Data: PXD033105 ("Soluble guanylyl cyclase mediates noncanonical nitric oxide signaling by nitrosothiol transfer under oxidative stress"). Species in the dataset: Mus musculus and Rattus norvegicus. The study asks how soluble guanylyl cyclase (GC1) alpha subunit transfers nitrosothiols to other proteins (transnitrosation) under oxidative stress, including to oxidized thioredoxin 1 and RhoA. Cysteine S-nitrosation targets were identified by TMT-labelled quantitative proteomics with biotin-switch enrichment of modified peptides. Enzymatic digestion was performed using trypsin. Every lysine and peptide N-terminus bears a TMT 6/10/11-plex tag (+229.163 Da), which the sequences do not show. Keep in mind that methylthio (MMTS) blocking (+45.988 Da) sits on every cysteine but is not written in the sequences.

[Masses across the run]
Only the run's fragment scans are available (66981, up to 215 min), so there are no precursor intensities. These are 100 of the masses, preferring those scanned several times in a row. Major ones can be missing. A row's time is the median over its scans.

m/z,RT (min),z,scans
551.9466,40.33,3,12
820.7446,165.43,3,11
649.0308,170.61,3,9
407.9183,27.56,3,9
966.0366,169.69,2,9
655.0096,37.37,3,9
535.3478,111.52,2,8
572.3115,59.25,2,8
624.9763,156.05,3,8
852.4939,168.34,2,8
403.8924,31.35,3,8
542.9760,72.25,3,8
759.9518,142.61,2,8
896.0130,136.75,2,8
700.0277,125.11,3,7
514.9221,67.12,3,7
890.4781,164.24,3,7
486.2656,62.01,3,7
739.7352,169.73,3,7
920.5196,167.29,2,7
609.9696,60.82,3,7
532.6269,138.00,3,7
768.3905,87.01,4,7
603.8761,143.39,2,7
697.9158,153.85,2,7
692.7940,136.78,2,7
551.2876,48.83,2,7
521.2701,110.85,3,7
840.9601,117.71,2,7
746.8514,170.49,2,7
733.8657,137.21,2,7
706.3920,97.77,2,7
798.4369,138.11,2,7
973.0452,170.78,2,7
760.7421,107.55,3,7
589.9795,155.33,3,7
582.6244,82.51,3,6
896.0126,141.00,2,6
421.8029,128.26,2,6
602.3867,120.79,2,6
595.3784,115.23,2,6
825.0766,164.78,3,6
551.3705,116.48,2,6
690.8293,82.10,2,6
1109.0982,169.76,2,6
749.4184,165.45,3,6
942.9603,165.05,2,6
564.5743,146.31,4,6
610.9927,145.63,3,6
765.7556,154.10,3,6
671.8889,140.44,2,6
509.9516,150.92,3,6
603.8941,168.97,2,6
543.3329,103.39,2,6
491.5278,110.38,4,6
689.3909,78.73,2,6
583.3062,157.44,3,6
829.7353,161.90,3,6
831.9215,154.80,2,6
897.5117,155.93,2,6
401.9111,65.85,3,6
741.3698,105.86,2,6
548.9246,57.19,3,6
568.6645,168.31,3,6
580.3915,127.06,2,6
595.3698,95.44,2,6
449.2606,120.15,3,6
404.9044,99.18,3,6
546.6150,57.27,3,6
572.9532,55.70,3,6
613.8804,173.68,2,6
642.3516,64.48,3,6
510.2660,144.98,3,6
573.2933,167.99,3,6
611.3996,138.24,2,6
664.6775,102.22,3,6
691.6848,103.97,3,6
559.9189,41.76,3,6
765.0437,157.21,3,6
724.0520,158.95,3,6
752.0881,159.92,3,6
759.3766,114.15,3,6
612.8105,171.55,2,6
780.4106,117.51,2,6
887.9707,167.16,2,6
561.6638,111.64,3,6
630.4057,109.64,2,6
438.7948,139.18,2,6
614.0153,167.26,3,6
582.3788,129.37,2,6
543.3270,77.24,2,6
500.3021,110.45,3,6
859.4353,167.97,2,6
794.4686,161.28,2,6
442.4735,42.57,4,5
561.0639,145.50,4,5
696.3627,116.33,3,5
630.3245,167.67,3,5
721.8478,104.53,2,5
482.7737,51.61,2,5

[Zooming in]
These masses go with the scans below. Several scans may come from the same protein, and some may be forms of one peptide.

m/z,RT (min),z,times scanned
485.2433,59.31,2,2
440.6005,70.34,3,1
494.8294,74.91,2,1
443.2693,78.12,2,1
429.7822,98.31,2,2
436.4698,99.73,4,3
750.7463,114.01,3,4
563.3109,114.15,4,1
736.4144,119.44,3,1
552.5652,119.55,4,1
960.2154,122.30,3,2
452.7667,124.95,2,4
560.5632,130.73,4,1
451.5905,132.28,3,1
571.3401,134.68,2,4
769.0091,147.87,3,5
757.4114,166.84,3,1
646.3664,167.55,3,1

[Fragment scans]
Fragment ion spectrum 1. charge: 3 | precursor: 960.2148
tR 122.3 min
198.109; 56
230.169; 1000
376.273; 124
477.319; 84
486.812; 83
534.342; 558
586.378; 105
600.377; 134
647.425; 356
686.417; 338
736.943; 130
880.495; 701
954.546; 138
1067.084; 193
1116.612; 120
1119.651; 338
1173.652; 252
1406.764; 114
Leading candidate: ITGKNQVTATTADGSTQVIGTK - 90%
From: Dihydrolipoyl dehydrogenase, mitochondrial (Dld, Q6P6R2, Rattus norvegicus)
Explained peaks:
230.169,whole tag
376.273,y1
477.319,y2
486.812,b5^2+
534.342,y3
600.377,b7^2+
647.425,y4
686.417,b9^2+
736.943,b10^2+
880.495,b13^2+
954.546,precursor-NH3^3+
1067.084,b17^2+
1116.612,b18^2+
1119.651,y9
1406.764,y12

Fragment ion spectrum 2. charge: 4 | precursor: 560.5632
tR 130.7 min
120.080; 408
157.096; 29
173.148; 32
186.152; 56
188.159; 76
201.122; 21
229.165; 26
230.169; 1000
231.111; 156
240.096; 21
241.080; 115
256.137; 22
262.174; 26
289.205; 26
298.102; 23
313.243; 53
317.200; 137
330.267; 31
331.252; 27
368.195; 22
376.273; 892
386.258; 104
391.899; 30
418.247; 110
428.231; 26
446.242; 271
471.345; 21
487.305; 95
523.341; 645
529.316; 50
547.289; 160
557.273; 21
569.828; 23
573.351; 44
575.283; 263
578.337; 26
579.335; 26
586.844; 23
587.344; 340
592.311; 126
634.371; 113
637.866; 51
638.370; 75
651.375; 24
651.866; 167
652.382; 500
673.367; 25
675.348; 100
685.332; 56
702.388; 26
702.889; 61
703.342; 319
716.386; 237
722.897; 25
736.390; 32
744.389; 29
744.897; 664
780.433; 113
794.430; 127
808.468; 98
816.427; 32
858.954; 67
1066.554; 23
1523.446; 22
Leading candidate: SEEQLKEEGVEFK - 99%
From: Dihydrolipoyl dehydrogenase, mitochondrial (Dld, Q6P6R2, Rattus norvegicus)
Explained peaks:
120.080,F immonium
157.096,int(GV)
230.169,whole tag
262.174,y2^2+
289.205,a1
317.200,b1
376.273,y1
418.247,a2
428.231,b2-H2O
446.242,b2
471.345,int(LK)
487.305,int(KE)
523.341,y2
547.289,a3
557.273,b3-H2O
575.283,b3
578.337,b6-H2O^2+
587.344,b6^2+
634.371,y3-H2O
651.866,b7^2+
652.382,y3
673.367,int(KEEG)
675.348,a4
685.332,b4-H2O
703.342,b4
716.386,b8^2+
736.390,b9-NH3^2+
744.897,b9^2+
794.430,b10^2+
808.468,y5
816.427,b5
858.954,b11^2+
1066.554,y7

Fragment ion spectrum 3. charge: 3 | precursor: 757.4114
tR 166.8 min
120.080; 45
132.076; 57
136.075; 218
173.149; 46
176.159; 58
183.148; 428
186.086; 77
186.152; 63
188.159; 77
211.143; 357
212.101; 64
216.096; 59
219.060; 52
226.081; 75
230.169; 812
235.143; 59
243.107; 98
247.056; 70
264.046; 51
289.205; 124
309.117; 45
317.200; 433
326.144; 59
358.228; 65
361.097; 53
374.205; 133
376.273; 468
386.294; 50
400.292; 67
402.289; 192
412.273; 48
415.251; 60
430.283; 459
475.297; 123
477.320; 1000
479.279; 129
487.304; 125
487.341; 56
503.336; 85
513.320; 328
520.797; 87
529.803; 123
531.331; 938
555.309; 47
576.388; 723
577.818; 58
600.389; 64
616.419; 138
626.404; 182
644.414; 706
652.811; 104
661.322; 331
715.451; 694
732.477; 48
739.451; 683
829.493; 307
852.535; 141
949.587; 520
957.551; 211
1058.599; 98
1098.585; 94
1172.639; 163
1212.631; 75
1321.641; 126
Leading candidate: SITIANQTNCPLYVTK - 99%
From: Dihydropyrimidinase-related protein 2 (Dpysl2, P47942, Rattus norvegicus)
Explained peaks:
136.075,Y immonium
183.148,int(PL-CO)
186.086,int(AN)
211.143,int(PL)
216.096,int(TN)
219.060,int(CP-CO)
230.169,whole tag
243.107,int(NQ)
247.056,int(CP)
264.046,int(NC)
289.205,a1
317.200,b1
361.097,int(NCP)
374.205,int(PLY)
376.273,y1
402.289,a2
412.273,b2-H2O
430.283,b2
475.297,y6^2+
477.320,y2
503.336,a3
513.320,b3-H2O
531.331,b3
576.388,y3
616.419,a4
626.404,b4-H2O
644.414,b4
715.451,b5
739.451,y4
829.493,b6
852.535,y5
949.587,y6
957.551,b7
1058.599,b8
1098.585,y7
1172.639,b9
1212.631,y8
1321.641,b10

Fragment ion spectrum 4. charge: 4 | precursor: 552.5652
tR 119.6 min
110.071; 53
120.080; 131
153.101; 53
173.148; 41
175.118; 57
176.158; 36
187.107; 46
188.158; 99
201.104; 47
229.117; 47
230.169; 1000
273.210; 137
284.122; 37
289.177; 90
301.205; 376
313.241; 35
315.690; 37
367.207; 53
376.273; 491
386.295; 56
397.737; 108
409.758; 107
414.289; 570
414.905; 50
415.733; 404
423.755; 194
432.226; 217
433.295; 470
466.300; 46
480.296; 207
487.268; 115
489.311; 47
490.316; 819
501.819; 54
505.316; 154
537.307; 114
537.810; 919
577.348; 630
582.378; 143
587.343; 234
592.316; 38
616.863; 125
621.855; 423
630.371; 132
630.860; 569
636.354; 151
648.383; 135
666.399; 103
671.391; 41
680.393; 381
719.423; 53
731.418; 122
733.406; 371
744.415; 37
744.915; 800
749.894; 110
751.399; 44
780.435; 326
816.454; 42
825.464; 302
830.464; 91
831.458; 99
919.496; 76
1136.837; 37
Leading candidate: SDGKIDVSVEAASGGK - 99%
From: Dihydrolipoyl dehydrogenase, mitochondrial (Dld, Q6P6R2, Rattus norvegicus)
Explained peaks:
187.107,int(VS)
229.117,int(ID)
230.169,whole tag
289.177,y4^2+
315.690,y5-H2O^2+
376.273,y1
415.733,y7-H2O^2+
423.755,b4^2+
432.226,b2
433.295,y2
480.296,b5^2+
490.316,y3
537.810,b6^2+
577.348,y4
587.343,b7^2+
621.855,b8-H2O^2+
630.371,y5-H2O
630.860,b8^2+
648.383,y5
671.391,b9-H2O^2+
680.393,b9^2+
719.423,y6
744.915,b10^2+
780.435,b11^2+

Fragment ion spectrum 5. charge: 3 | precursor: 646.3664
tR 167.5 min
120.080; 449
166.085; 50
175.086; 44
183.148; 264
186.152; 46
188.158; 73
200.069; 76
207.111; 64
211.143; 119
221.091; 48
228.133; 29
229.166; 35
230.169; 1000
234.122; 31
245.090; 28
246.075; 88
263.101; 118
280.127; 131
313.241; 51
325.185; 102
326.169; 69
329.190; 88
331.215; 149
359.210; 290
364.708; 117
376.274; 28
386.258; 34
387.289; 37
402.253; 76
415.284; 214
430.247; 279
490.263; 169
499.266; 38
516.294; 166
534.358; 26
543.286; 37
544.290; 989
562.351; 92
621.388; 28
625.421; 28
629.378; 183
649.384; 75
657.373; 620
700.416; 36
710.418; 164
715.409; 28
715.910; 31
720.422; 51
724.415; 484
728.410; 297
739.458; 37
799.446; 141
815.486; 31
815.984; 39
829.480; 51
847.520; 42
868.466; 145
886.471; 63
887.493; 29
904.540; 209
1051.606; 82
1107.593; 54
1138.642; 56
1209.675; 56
Leading candidate: EANLAASFGKPINF - 99%
From: Dihydrolipoyl dehydrogenase, mitochondrial (Dld, Q6P6R2, Rattus norvegicus)
Explained peaks:
120.080,F immonium
166.085,y1
183.148,int(PI-CO)
211.143,int(PI)
228.133,int(NL)
230.169,whole tag
263.101,y2-NH3
280.127,y2
325.185,int(PIN)
331.215,a1
359.210,b1
387.289,int(GK-CO)
402.253,a2
415.284,int(GK)
430.247,b2
490.263,y4
516.294,a3
544.290,b3
562.351,int(FGK)
625.421,int(GKPI)
629.378,a4
649.384,int(SFGK)
657.373,b4
700.416,a5
715.409,b10-H2O^2+
715.910,b10-H2O^2+ iso1
724.415,b10^2+
728.410,b5
799.446,b6
829.480,b12^2+
847.520,y5
868.466,b7-H2O
886.471,b7
904.540,y6
1051.606,y7
1138.642,y8
1209.675,y9

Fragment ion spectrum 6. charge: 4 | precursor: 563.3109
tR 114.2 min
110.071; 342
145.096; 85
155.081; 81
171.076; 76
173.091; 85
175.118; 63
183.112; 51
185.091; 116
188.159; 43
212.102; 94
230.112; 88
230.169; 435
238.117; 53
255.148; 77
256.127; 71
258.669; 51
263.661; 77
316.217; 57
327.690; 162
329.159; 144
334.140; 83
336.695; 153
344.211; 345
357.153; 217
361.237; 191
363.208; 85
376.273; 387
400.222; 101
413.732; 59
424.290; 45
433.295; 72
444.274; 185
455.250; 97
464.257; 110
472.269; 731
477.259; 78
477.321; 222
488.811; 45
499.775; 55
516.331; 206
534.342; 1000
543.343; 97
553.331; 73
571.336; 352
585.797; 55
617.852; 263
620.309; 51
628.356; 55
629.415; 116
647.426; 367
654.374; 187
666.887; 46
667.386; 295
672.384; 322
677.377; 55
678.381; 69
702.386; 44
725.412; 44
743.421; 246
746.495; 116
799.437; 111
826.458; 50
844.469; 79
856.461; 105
Relative to scan 1, the neutral mass is about 628.41 Da lighter. Shared peaks include scan 1's y1, y2, y3 and y4.
Leading candidate: NQVTATTADGSTQVIGTK - 99%
From: Dihydrolipoyl dehydrogenase, mitochondrial (Dld, Q6P6R2, Rattus norvegicus)
Explained peaks:
145.096,int(TA-CO)
155.081,int(TA-H2O)
173.091,int(TA)
212.102,int(TQ-H2O)
230.112,int(TQ)
230.169,whole tag
258.669,y3-H2O^2+
316.217,a1
344.211,b1
376.273,y1
444.274,a2
472.269,b2
477.321,y2
516.331,y3-H2O
534.342,y3
543.343,a3
553.331,b3-H2O
571.336,b3
629.415,y4-H2O
647.426,y4
654.374,b4-H2O
672.384,b4
725.412,b5-H2O
743.421,b5
746.495,y5
826.458,b6-H2O
844.469,b6

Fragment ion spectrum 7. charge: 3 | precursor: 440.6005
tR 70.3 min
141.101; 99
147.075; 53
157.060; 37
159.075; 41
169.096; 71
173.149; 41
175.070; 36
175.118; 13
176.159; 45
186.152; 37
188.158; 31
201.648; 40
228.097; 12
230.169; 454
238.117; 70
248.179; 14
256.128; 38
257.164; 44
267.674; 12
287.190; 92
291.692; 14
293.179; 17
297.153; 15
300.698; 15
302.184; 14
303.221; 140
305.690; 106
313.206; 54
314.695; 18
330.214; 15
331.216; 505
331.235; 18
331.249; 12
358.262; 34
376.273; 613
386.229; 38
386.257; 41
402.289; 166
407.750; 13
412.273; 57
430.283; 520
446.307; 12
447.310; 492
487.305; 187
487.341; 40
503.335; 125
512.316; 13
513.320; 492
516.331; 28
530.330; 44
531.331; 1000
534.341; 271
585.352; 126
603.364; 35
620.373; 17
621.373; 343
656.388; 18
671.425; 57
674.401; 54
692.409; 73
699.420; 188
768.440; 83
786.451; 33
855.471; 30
Leading candidate: TVTPASSAK - 99%
From: Dihydropyrimidinase-related protein 2 (Dpysl2, P47942, Rattus norvegicus)
Explained peaks:
141.101,int(PA-CO)
147.075,int(SS-CO)
157.060,int(SS-H2O)
159.075,int(AS)
169.096,int(PA)
175.070,int(SS)
230.169,whole tag
238.117,int(PAS-H2O)
256.128,int(PAS)
267.674,y3^2+
302.184,y4-H2O^2+
303.221,a1
331.216,b1
358.262,y1-H2O
376.273,y1
386.229,y6-H2O^2+
402.289,a2
412.273,b2-H2O
430.283,b2
447.310,y2
503.335,a3
513.320,b3-H2O
516.331,y3-H2O
531.331,b3
534.341,y3
603.364,y4-H2O
621.373,y4
671.425,a5
674.401,y5-H2O
692.409,y5
699.420,b5
768.440,b6-H2O
786.451,b6
855.471,b7-H2O

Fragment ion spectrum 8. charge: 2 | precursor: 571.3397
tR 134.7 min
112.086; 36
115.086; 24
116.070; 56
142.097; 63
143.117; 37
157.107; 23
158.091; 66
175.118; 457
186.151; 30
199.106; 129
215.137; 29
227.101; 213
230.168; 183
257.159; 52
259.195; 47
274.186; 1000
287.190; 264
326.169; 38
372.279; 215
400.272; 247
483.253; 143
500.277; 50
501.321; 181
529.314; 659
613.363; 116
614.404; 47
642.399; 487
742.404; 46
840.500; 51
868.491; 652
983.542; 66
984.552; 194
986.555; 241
Leading candidate: GIEIPEVR - 99%
From: Dihydrolipoyl dehydrogenase, mitochondrial (Dld, Q6P6R2, Rattus norvegicus)
Explained peaks:
112.086,R-NH3 immonium
157.107,y1-H2O
158.091,y1-NH3
175.118,y1
199.106,int(PE-CO)
227.101,int(PE)
230.168,whole tag
257.159,y2-NH3
259.195,a1
274.186,y2
287.190,b1
326.169,int(PEV)
372.279,a2
400.272,b2
483.253,y4-NH3
500.277,y4
501.321,a3
529.314,b3
613.363,y5
614.404,a4
642.399,b4
742.404,y6
840.500,a6
868.491,b6

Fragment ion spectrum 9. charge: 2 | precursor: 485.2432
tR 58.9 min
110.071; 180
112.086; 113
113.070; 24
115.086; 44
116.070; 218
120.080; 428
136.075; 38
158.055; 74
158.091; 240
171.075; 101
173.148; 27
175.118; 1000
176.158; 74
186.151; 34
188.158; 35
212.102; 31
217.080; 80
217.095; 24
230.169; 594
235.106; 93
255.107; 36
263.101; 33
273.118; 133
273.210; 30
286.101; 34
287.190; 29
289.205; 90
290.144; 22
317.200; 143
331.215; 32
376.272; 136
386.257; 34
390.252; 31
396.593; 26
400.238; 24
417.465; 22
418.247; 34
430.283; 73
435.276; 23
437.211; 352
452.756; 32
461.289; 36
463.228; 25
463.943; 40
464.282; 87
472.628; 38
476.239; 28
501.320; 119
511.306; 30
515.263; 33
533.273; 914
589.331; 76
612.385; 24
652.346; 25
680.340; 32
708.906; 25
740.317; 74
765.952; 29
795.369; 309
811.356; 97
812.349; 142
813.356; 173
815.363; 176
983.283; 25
Leading candidate: no reliable match

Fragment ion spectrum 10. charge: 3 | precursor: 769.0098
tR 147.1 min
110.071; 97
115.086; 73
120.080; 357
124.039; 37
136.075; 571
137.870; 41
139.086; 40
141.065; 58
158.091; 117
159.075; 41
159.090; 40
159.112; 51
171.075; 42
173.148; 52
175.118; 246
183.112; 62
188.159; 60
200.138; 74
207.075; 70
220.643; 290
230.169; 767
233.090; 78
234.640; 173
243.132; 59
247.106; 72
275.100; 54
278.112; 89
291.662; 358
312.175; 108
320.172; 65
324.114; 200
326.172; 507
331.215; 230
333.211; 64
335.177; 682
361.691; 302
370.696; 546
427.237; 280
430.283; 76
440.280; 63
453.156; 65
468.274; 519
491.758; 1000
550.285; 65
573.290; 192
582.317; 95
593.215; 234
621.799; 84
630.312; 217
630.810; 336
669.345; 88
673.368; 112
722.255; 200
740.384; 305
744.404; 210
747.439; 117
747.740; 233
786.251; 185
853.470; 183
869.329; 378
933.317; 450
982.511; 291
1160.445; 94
Leading candidate: THNSALEYNIFEGM(ox)ECR - 99%
From: Dihydropyrimidinase-related protein 2 (Dpysl2, P47942, Rattus norvegicus)
Explained peaks:
110.071,H immonium
120.080,F immonium
136.075,Y immonium
141.065,int(SA-H2O)
158.091,y1-NH3
159.075,int(SA)
175.118,y1
230.169,whole tag
234.640,b2^2+
243.132,int(LE)
278.112,int(YN)
291.662,b3^2+
324.114,y2
326.172,b4-H2O^2+
331.215,b1
335.177,b4^2+
361.691,b5-H2O^2+
370.696,b5^2+
427.237,b6^2+
440.280,a2
453.156,y3
468.274,b2
491.758,b7^2+
573.290,b8^2+
582.317,b3
593.215,y5-CH4SO
621.799,b9-NH3^2+
630.312,b9^2+
669.345,b4
722.255,y6-CH4SO
740.384,b5
786.251,y6
853.470,b6
869.329,y7-CH4SO
933.317,y7
982.511,b7
1160.445,y9

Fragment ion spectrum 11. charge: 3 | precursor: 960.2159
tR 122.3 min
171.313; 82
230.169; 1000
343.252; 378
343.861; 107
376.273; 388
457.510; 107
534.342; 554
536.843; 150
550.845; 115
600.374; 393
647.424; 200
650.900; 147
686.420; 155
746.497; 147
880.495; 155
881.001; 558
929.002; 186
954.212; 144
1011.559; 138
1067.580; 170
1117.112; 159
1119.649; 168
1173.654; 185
The same precursor as scan 1 and at about the same time. Shared peaks include that scan's b7^2+, b9^2+, b13^2+, y1, y3, y4 and y9.
Leading candidate: ITGKNQVTATTADGSTQVIGTK - 90%
From: Dihydrolipoyl dehydrogenase, mitochondrial (Dld, Q6P6R2, Rattus norvegicus)
Explained peaks:
230.169,whole tag
343.252,b1
376.273,y1
534.342,y3
550.845,b6^2+
600.374,b7^2+
647.424,y4
650.900,b8^2+
686.420,b9^2+
746.497,y5
880.495,b13^2+
954.212,precursor-H2O^3+
1119.649,y9

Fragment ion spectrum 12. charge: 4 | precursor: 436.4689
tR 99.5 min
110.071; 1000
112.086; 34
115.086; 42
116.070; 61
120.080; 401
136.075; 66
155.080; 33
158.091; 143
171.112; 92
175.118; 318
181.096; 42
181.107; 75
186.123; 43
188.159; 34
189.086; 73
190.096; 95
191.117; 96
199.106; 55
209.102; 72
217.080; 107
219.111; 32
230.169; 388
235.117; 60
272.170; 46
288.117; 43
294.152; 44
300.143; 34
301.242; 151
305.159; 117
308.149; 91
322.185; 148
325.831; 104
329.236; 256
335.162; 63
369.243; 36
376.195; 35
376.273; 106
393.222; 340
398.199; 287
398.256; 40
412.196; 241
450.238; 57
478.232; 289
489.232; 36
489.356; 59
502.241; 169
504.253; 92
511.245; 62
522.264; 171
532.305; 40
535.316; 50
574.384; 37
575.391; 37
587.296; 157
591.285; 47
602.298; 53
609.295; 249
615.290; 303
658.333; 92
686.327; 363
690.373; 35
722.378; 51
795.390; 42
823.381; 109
Leading candidate: VCHAHPTLSEAFR - 99%
From: Dihydrolipoyl dehydrogenase, mitochondrial (Dld, Q6P6R2, Rattus norvegicus)
Explained peaks:
110.071,H immonium
112.086,R-NH3 immonium
120.080,F immonium
158.091,y1-NH3
171.112,int(PT-CO)
175.118,y1
181.096,int(PT-H2O)
181.107,int(HA-CO)
189.086,int(SE-CO)
191.117,int(AF-CO)
199.106,int(PT)
209.102,int(HA)
217.080,int(SE)
219.111,int(AF)
230.169,whole tag
235.117,int(HP)
288.117,int(SEA)
301.242,a1
305.159,y2-NH3
308.149,b3^2+
322.185,y2
329.236,b1
376.195,y3-NH3
393.222,y3
412.196,b5^2+
450.238,a2
478.232,b2
502.241,b7-H2O^2+
504.253,y4-H2O
511.245,b7^2+
522.264,y4
587.296,a3
591.285,y5-H2O
602.298,b9-H2O^2+
609.295,y5
615.290,b3
658.333,a4
686.327,b4
722.378,y6
795.390,a5
823.381,b5

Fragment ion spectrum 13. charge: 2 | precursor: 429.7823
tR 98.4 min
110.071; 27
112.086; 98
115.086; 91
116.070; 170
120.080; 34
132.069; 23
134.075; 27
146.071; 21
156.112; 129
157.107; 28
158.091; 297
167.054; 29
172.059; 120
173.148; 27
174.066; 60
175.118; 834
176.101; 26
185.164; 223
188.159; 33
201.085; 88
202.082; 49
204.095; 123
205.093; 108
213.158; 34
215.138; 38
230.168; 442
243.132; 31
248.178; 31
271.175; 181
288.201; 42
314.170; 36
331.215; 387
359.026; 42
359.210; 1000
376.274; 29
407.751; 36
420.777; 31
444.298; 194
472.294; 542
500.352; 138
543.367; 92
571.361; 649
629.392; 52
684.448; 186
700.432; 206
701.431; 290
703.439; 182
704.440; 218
Leading candidate: unknown

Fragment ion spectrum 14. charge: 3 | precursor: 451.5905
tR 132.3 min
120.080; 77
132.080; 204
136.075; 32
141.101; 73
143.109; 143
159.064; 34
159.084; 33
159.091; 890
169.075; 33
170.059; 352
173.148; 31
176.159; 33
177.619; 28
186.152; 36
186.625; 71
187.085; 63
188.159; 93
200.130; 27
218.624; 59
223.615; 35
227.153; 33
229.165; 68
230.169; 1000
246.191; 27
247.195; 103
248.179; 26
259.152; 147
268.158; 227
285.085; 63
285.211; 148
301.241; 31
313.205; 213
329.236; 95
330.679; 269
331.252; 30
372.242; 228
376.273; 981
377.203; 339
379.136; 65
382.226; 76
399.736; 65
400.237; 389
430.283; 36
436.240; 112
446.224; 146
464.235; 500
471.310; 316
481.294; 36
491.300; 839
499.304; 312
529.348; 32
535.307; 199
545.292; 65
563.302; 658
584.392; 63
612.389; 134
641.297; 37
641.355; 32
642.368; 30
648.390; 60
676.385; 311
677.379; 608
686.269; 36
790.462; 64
Leading candidate: M(ox)SVIWDK - 99%
From: Dihydropyrimidinase-related protein 2 (Dpysl2, P47942, Rattus norvegicus) (or a close relative)
Explained peaks:
159.091,W immonium
230.169,whole tag
330.679,y3-NH3^2+
376.273,y1
377.203,b1
400.237,b2-CH4SO
436.240,a2
446.224,b2-H2O
464.235,b2
491.300,y2
499.304,b3-CH4SO
535.307,a3
545.292,b3-H2O
563.302,b3
612.389,b4-CH4SO
648.390,a4
676.385,b4
677.379,y3
790.462,y4

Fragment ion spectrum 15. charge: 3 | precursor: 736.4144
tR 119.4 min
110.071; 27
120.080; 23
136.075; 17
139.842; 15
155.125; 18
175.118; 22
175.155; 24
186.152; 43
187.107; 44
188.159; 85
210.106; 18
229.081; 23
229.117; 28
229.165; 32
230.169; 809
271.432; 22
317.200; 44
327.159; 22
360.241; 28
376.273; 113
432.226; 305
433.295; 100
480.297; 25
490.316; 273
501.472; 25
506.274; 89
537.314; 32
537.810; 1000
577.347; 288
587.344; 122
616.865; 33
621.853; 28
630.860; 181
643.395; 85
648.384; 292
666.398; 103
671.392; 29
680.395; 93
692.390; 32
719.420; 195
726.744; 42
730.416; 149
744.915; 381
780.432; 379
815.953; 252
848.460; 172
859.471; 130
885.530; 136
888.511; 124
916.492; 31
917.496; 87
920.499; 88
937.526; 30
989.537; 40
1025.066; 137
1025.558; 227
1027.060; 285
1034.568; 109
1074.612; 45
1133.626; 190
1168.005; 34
The same neutral mass as scan 4, in a different charge state and at about the same time. Shared peaks include that scan's b10^2+, b11^2+, y1, y2, y3, y4, y5 and y6.
Leading candidate: SDGKIDVSVEAASGGK - 99%
From: Dihydrolipoyl dehydrogenase, mitochondrial (Dld, Q6P6R2, Rattus norvegicus)
Explained peaks:
187.107,int(VS)
229.117,int(ID)
230.169,whole tag
317.200,b1
376.273,y1
432.226,b2
433.295,y2
480.297,b5^2+
490.316,y3
537.810,b6^2+
577.347,y4
587.344,b7^2+
621.853,b8-H2O^2+
630.860,b8^2+
643.395,int(DGKI)
648.384,y5
671.392,b9-H2O^2+
680.395,b9^2+
719.420,y6
730.416,precursor-H2O^3+
744.915,b10^2+
780.432,b11^2+
815.953,b12^2+
848.460,y7
859.471,b13^2+
888.511,y14^2+
916.492,b15^2+
1034.568,y9
1074.612,b6
1133.626,y10

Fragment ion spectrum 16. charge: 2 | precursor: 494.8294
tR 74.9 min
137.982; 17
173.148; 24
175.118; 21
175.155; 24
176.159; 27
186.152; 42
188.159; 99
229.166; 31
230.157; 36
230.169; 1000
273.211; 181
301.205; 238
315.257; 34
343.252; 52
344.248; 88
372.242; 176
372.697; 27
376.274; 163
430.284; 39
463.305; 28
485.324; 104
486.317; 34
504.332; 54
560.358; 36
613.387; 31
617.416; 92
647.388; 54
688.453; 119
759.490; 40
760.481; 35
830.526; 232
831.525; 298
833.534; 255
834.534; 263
Leading candidate: none found

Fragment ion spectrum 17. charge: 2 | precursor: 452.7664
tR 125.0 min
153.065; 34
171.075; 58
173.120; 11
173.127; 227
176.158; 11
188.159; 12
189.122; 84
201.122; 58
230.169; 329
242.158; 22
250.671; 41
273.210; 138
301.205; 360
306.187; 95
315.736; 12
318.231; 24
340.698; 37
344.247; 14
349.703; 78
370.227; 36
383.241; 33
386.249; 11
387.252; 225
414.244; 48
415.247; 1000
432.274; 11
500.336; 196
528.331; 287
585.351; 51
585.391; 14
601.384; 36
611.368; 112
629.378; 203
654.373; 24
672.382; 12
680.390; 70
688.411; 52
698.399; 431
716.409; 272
Leading candidate: ANITSLG - 95%
From: Dihydropyrimidinase-related protein 2 (Dpysl2, P47942, Rattus norvegicus) (or a close relative)
Explained peaks:
173.127,int(SL-CO)
189.122,y2
201.122,int(SL)
230.169,whole tag
273.210,a1
301.205,b1
387.252,a2
415.247,b2
500.336,a3
528.331,b3
601.384,a4
611.368,b4-H2O
629.378,b4
688.411,a5
698.399,b5-H2O
716.409,b5

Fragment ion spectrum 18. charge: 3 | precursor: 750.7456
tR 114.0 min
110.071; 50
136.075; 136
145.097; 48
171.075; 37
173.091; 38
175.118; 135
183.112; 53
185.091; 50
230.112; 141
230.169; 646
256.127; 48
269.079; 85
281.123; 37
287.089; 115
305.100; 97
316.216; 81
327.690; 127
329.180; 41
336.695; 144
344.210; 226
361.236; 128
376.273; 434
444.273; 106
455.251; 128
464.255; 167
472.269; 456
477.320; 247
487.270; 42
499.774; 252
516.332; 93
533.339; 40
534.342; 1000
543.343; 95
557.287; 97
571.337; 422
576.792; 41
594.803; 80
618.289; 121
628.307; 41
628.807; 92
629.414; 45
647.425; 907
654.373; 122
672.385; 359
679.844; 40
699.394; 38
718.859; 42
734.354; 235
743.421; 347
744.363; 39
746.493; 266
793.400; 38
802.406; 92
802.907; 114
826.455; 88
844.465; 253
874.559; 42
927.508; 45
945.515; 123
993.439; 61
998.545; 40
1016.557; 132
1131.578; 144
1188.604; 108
Same neutral mass as scan 6, in a different charge state and at about the same time. Shared peaks include that scan's b4, b5, b6, y1, y2, y3, y4 and y5.
Leading candidate: NQVTATTADGSTQVIGTK - 99%
From: Dihydrolipoyl dehydrogenase, mitochondrial (Dld, Q6P6R2, Rattus norvegicus)
Explained peaks:
145.097,int(TA-CO)
173.091,int(TA)
230.112,int(TQ)
230.169,whole tag
316.216,a1
329.180,int(QVT)
344.210,b1
376.273,y1
444.273,a2
472.269,b2
477.320,y2
516.332,y3-H2O
534.342,y3
543.343,a3
571.337,b3
629.414,y4-H2O
647.425,y4
654.373,b4-H2O
672.385,b4
743.421,b5
746.493,y5
826.455,b6-H2O
844.465,b6
874.559,y6
927.508,b7-H2O
945.515,b7
998.545,b8-H2O
1016.557,b8
1131.578,b9
1188.604,b10

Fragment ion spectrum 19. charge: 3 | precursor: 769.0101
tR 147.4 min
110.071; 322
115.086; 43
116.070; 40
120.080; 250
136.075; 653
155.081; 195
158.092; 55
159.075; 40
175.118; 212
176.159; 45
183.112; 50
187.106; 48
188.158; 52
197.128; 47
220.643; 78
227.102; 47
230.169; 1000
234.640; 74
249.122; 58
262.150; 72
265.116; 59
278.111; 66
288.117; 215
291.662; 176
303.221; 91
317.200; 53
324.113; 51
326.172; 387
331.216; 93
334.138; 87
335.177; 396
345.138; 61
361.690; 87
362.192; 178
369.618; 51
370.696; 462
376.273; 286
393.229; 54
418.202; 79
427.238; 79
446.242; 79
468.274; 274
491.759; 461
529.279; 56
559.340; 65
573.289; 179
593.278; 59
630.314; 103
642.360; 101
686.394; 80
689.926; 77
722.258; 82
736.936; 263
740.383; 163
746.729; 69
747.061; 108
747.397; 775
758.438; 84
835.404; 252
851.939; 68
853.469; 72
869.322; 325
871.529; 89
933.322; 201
The same precursor as scan 10 and at about the same time. Shared peaks include that scan's b6, b6^2+, b7^2+, b8^2+, b9^2+, y1, y2 and y7.
Leading candidate: THNSALEYNIFEGM(ox)ECR - 99%
From: Dihydropyrimidinase-related protein 2 (Dpysl2, P47942, Rattus norvegicus)
Explained peaks:
110.071,H immonium
120.080,F immonium
136.075,Y immonium
158.092,y1-NH3
159.075,int(SA)
175.118,y1
230.169,whole tag
234.640,b2^2+
278.111,int(YN)
291.662,b3^2+
303.221,a1
324.113,y2
326.172,b4-H2O^2+
331.216,b1
334.138,int(FEG)
335.177,b4^2+
361.690,b5-H2O^2+
370.696,b5^2+
427.238,b6^2+
468.274,b2
491.759,b7^2+
573.289,b8^2+
630.314,b9^2+
722.258,y6-CH4SO
740.383,b5
853.469,b6
869.322,y7-CH4SO
933.322,y7

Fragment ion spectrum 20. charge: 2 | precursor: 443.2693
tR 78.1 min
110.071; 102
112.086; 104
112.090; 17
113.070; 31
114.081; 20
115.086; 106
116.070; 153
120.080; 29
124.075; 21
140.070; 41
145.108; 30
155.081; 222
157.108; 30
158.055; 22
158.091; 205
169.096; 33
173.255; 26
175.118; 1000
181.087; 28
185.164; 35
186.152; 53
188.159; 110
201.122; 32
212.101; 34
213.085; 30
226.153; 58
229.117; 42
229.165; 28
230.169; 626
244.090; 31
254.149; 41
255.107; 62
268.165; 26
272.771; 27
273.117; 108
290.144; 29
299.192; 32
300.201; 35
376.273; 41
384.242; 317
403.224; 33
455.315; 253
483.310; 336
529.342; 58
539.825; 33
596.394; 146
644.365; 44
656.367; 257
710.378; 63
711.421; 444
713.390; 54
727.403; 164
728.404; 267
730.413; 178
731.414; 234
Leading candidate: no confident match

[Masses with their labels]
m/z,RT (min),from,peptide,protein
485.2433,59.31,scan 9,unassigned,-
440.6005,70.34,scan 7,TVTPASSAK,Dpysl2
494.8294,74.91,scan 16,unassigned,-
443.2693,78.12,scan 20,unassigned,-
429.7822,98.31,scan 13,unassigned,-
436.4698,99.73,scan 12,VCHAHPTLSEAFR,Dld
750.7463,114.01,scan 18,NQVTATTADGSTQVIGTK,Dld
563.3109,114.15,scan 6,NQVTATTADGSTQVIGTK,Dld
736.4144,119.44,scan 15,SDGKIDVSVEAASGGK,Dld
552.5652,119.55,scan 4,SDGKIDVSVEAASGGK,Dld
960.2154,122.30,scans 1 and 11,ITGKNQVTATTADGSTQVIGTK,Dld
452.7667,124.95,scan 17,ANITSLG,Dpysl2 (or a close relative)
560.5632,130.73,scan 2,SEEQLKEEGVEFK,Dld
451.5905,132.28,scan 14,M(ox)SVIWDK,Dpysl2 (or a close relative)
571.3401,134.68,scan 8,GIEIPEVR,Dld
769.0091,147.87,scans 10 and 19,THNSALEYNIFEGM(ox)ECR,Dpysl2
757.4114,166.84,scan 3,SITIANQTNCPLYVTK,Dpysl2
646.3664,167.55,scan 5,EANLAASFGKPINF,Dld

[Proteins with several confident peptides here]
- Scans 1, 2, 4, 5, 6, 8, 11, 12, 15 and 18: 7 peptides of Dihydrolipoyl dehydrogenase, mitochondrial (Dld, Q6P6R2, Rattus norvegicus). These scans cover residues 110-117, 156-177, 285-300, 405-417 and 483-509 of its 509 residues.
- Scans 3, 7, 10, 14, 17 and 19: 5 peptides of Dihydropyrimidinase-related protein 2 (Dpysl2, P47942, Rattus norvegicus). These scans cover residues 239-254, 362-368, 424-440, 512-520 and 566-572 of its 572 residues. 2 of the peptides could also come from a close relative.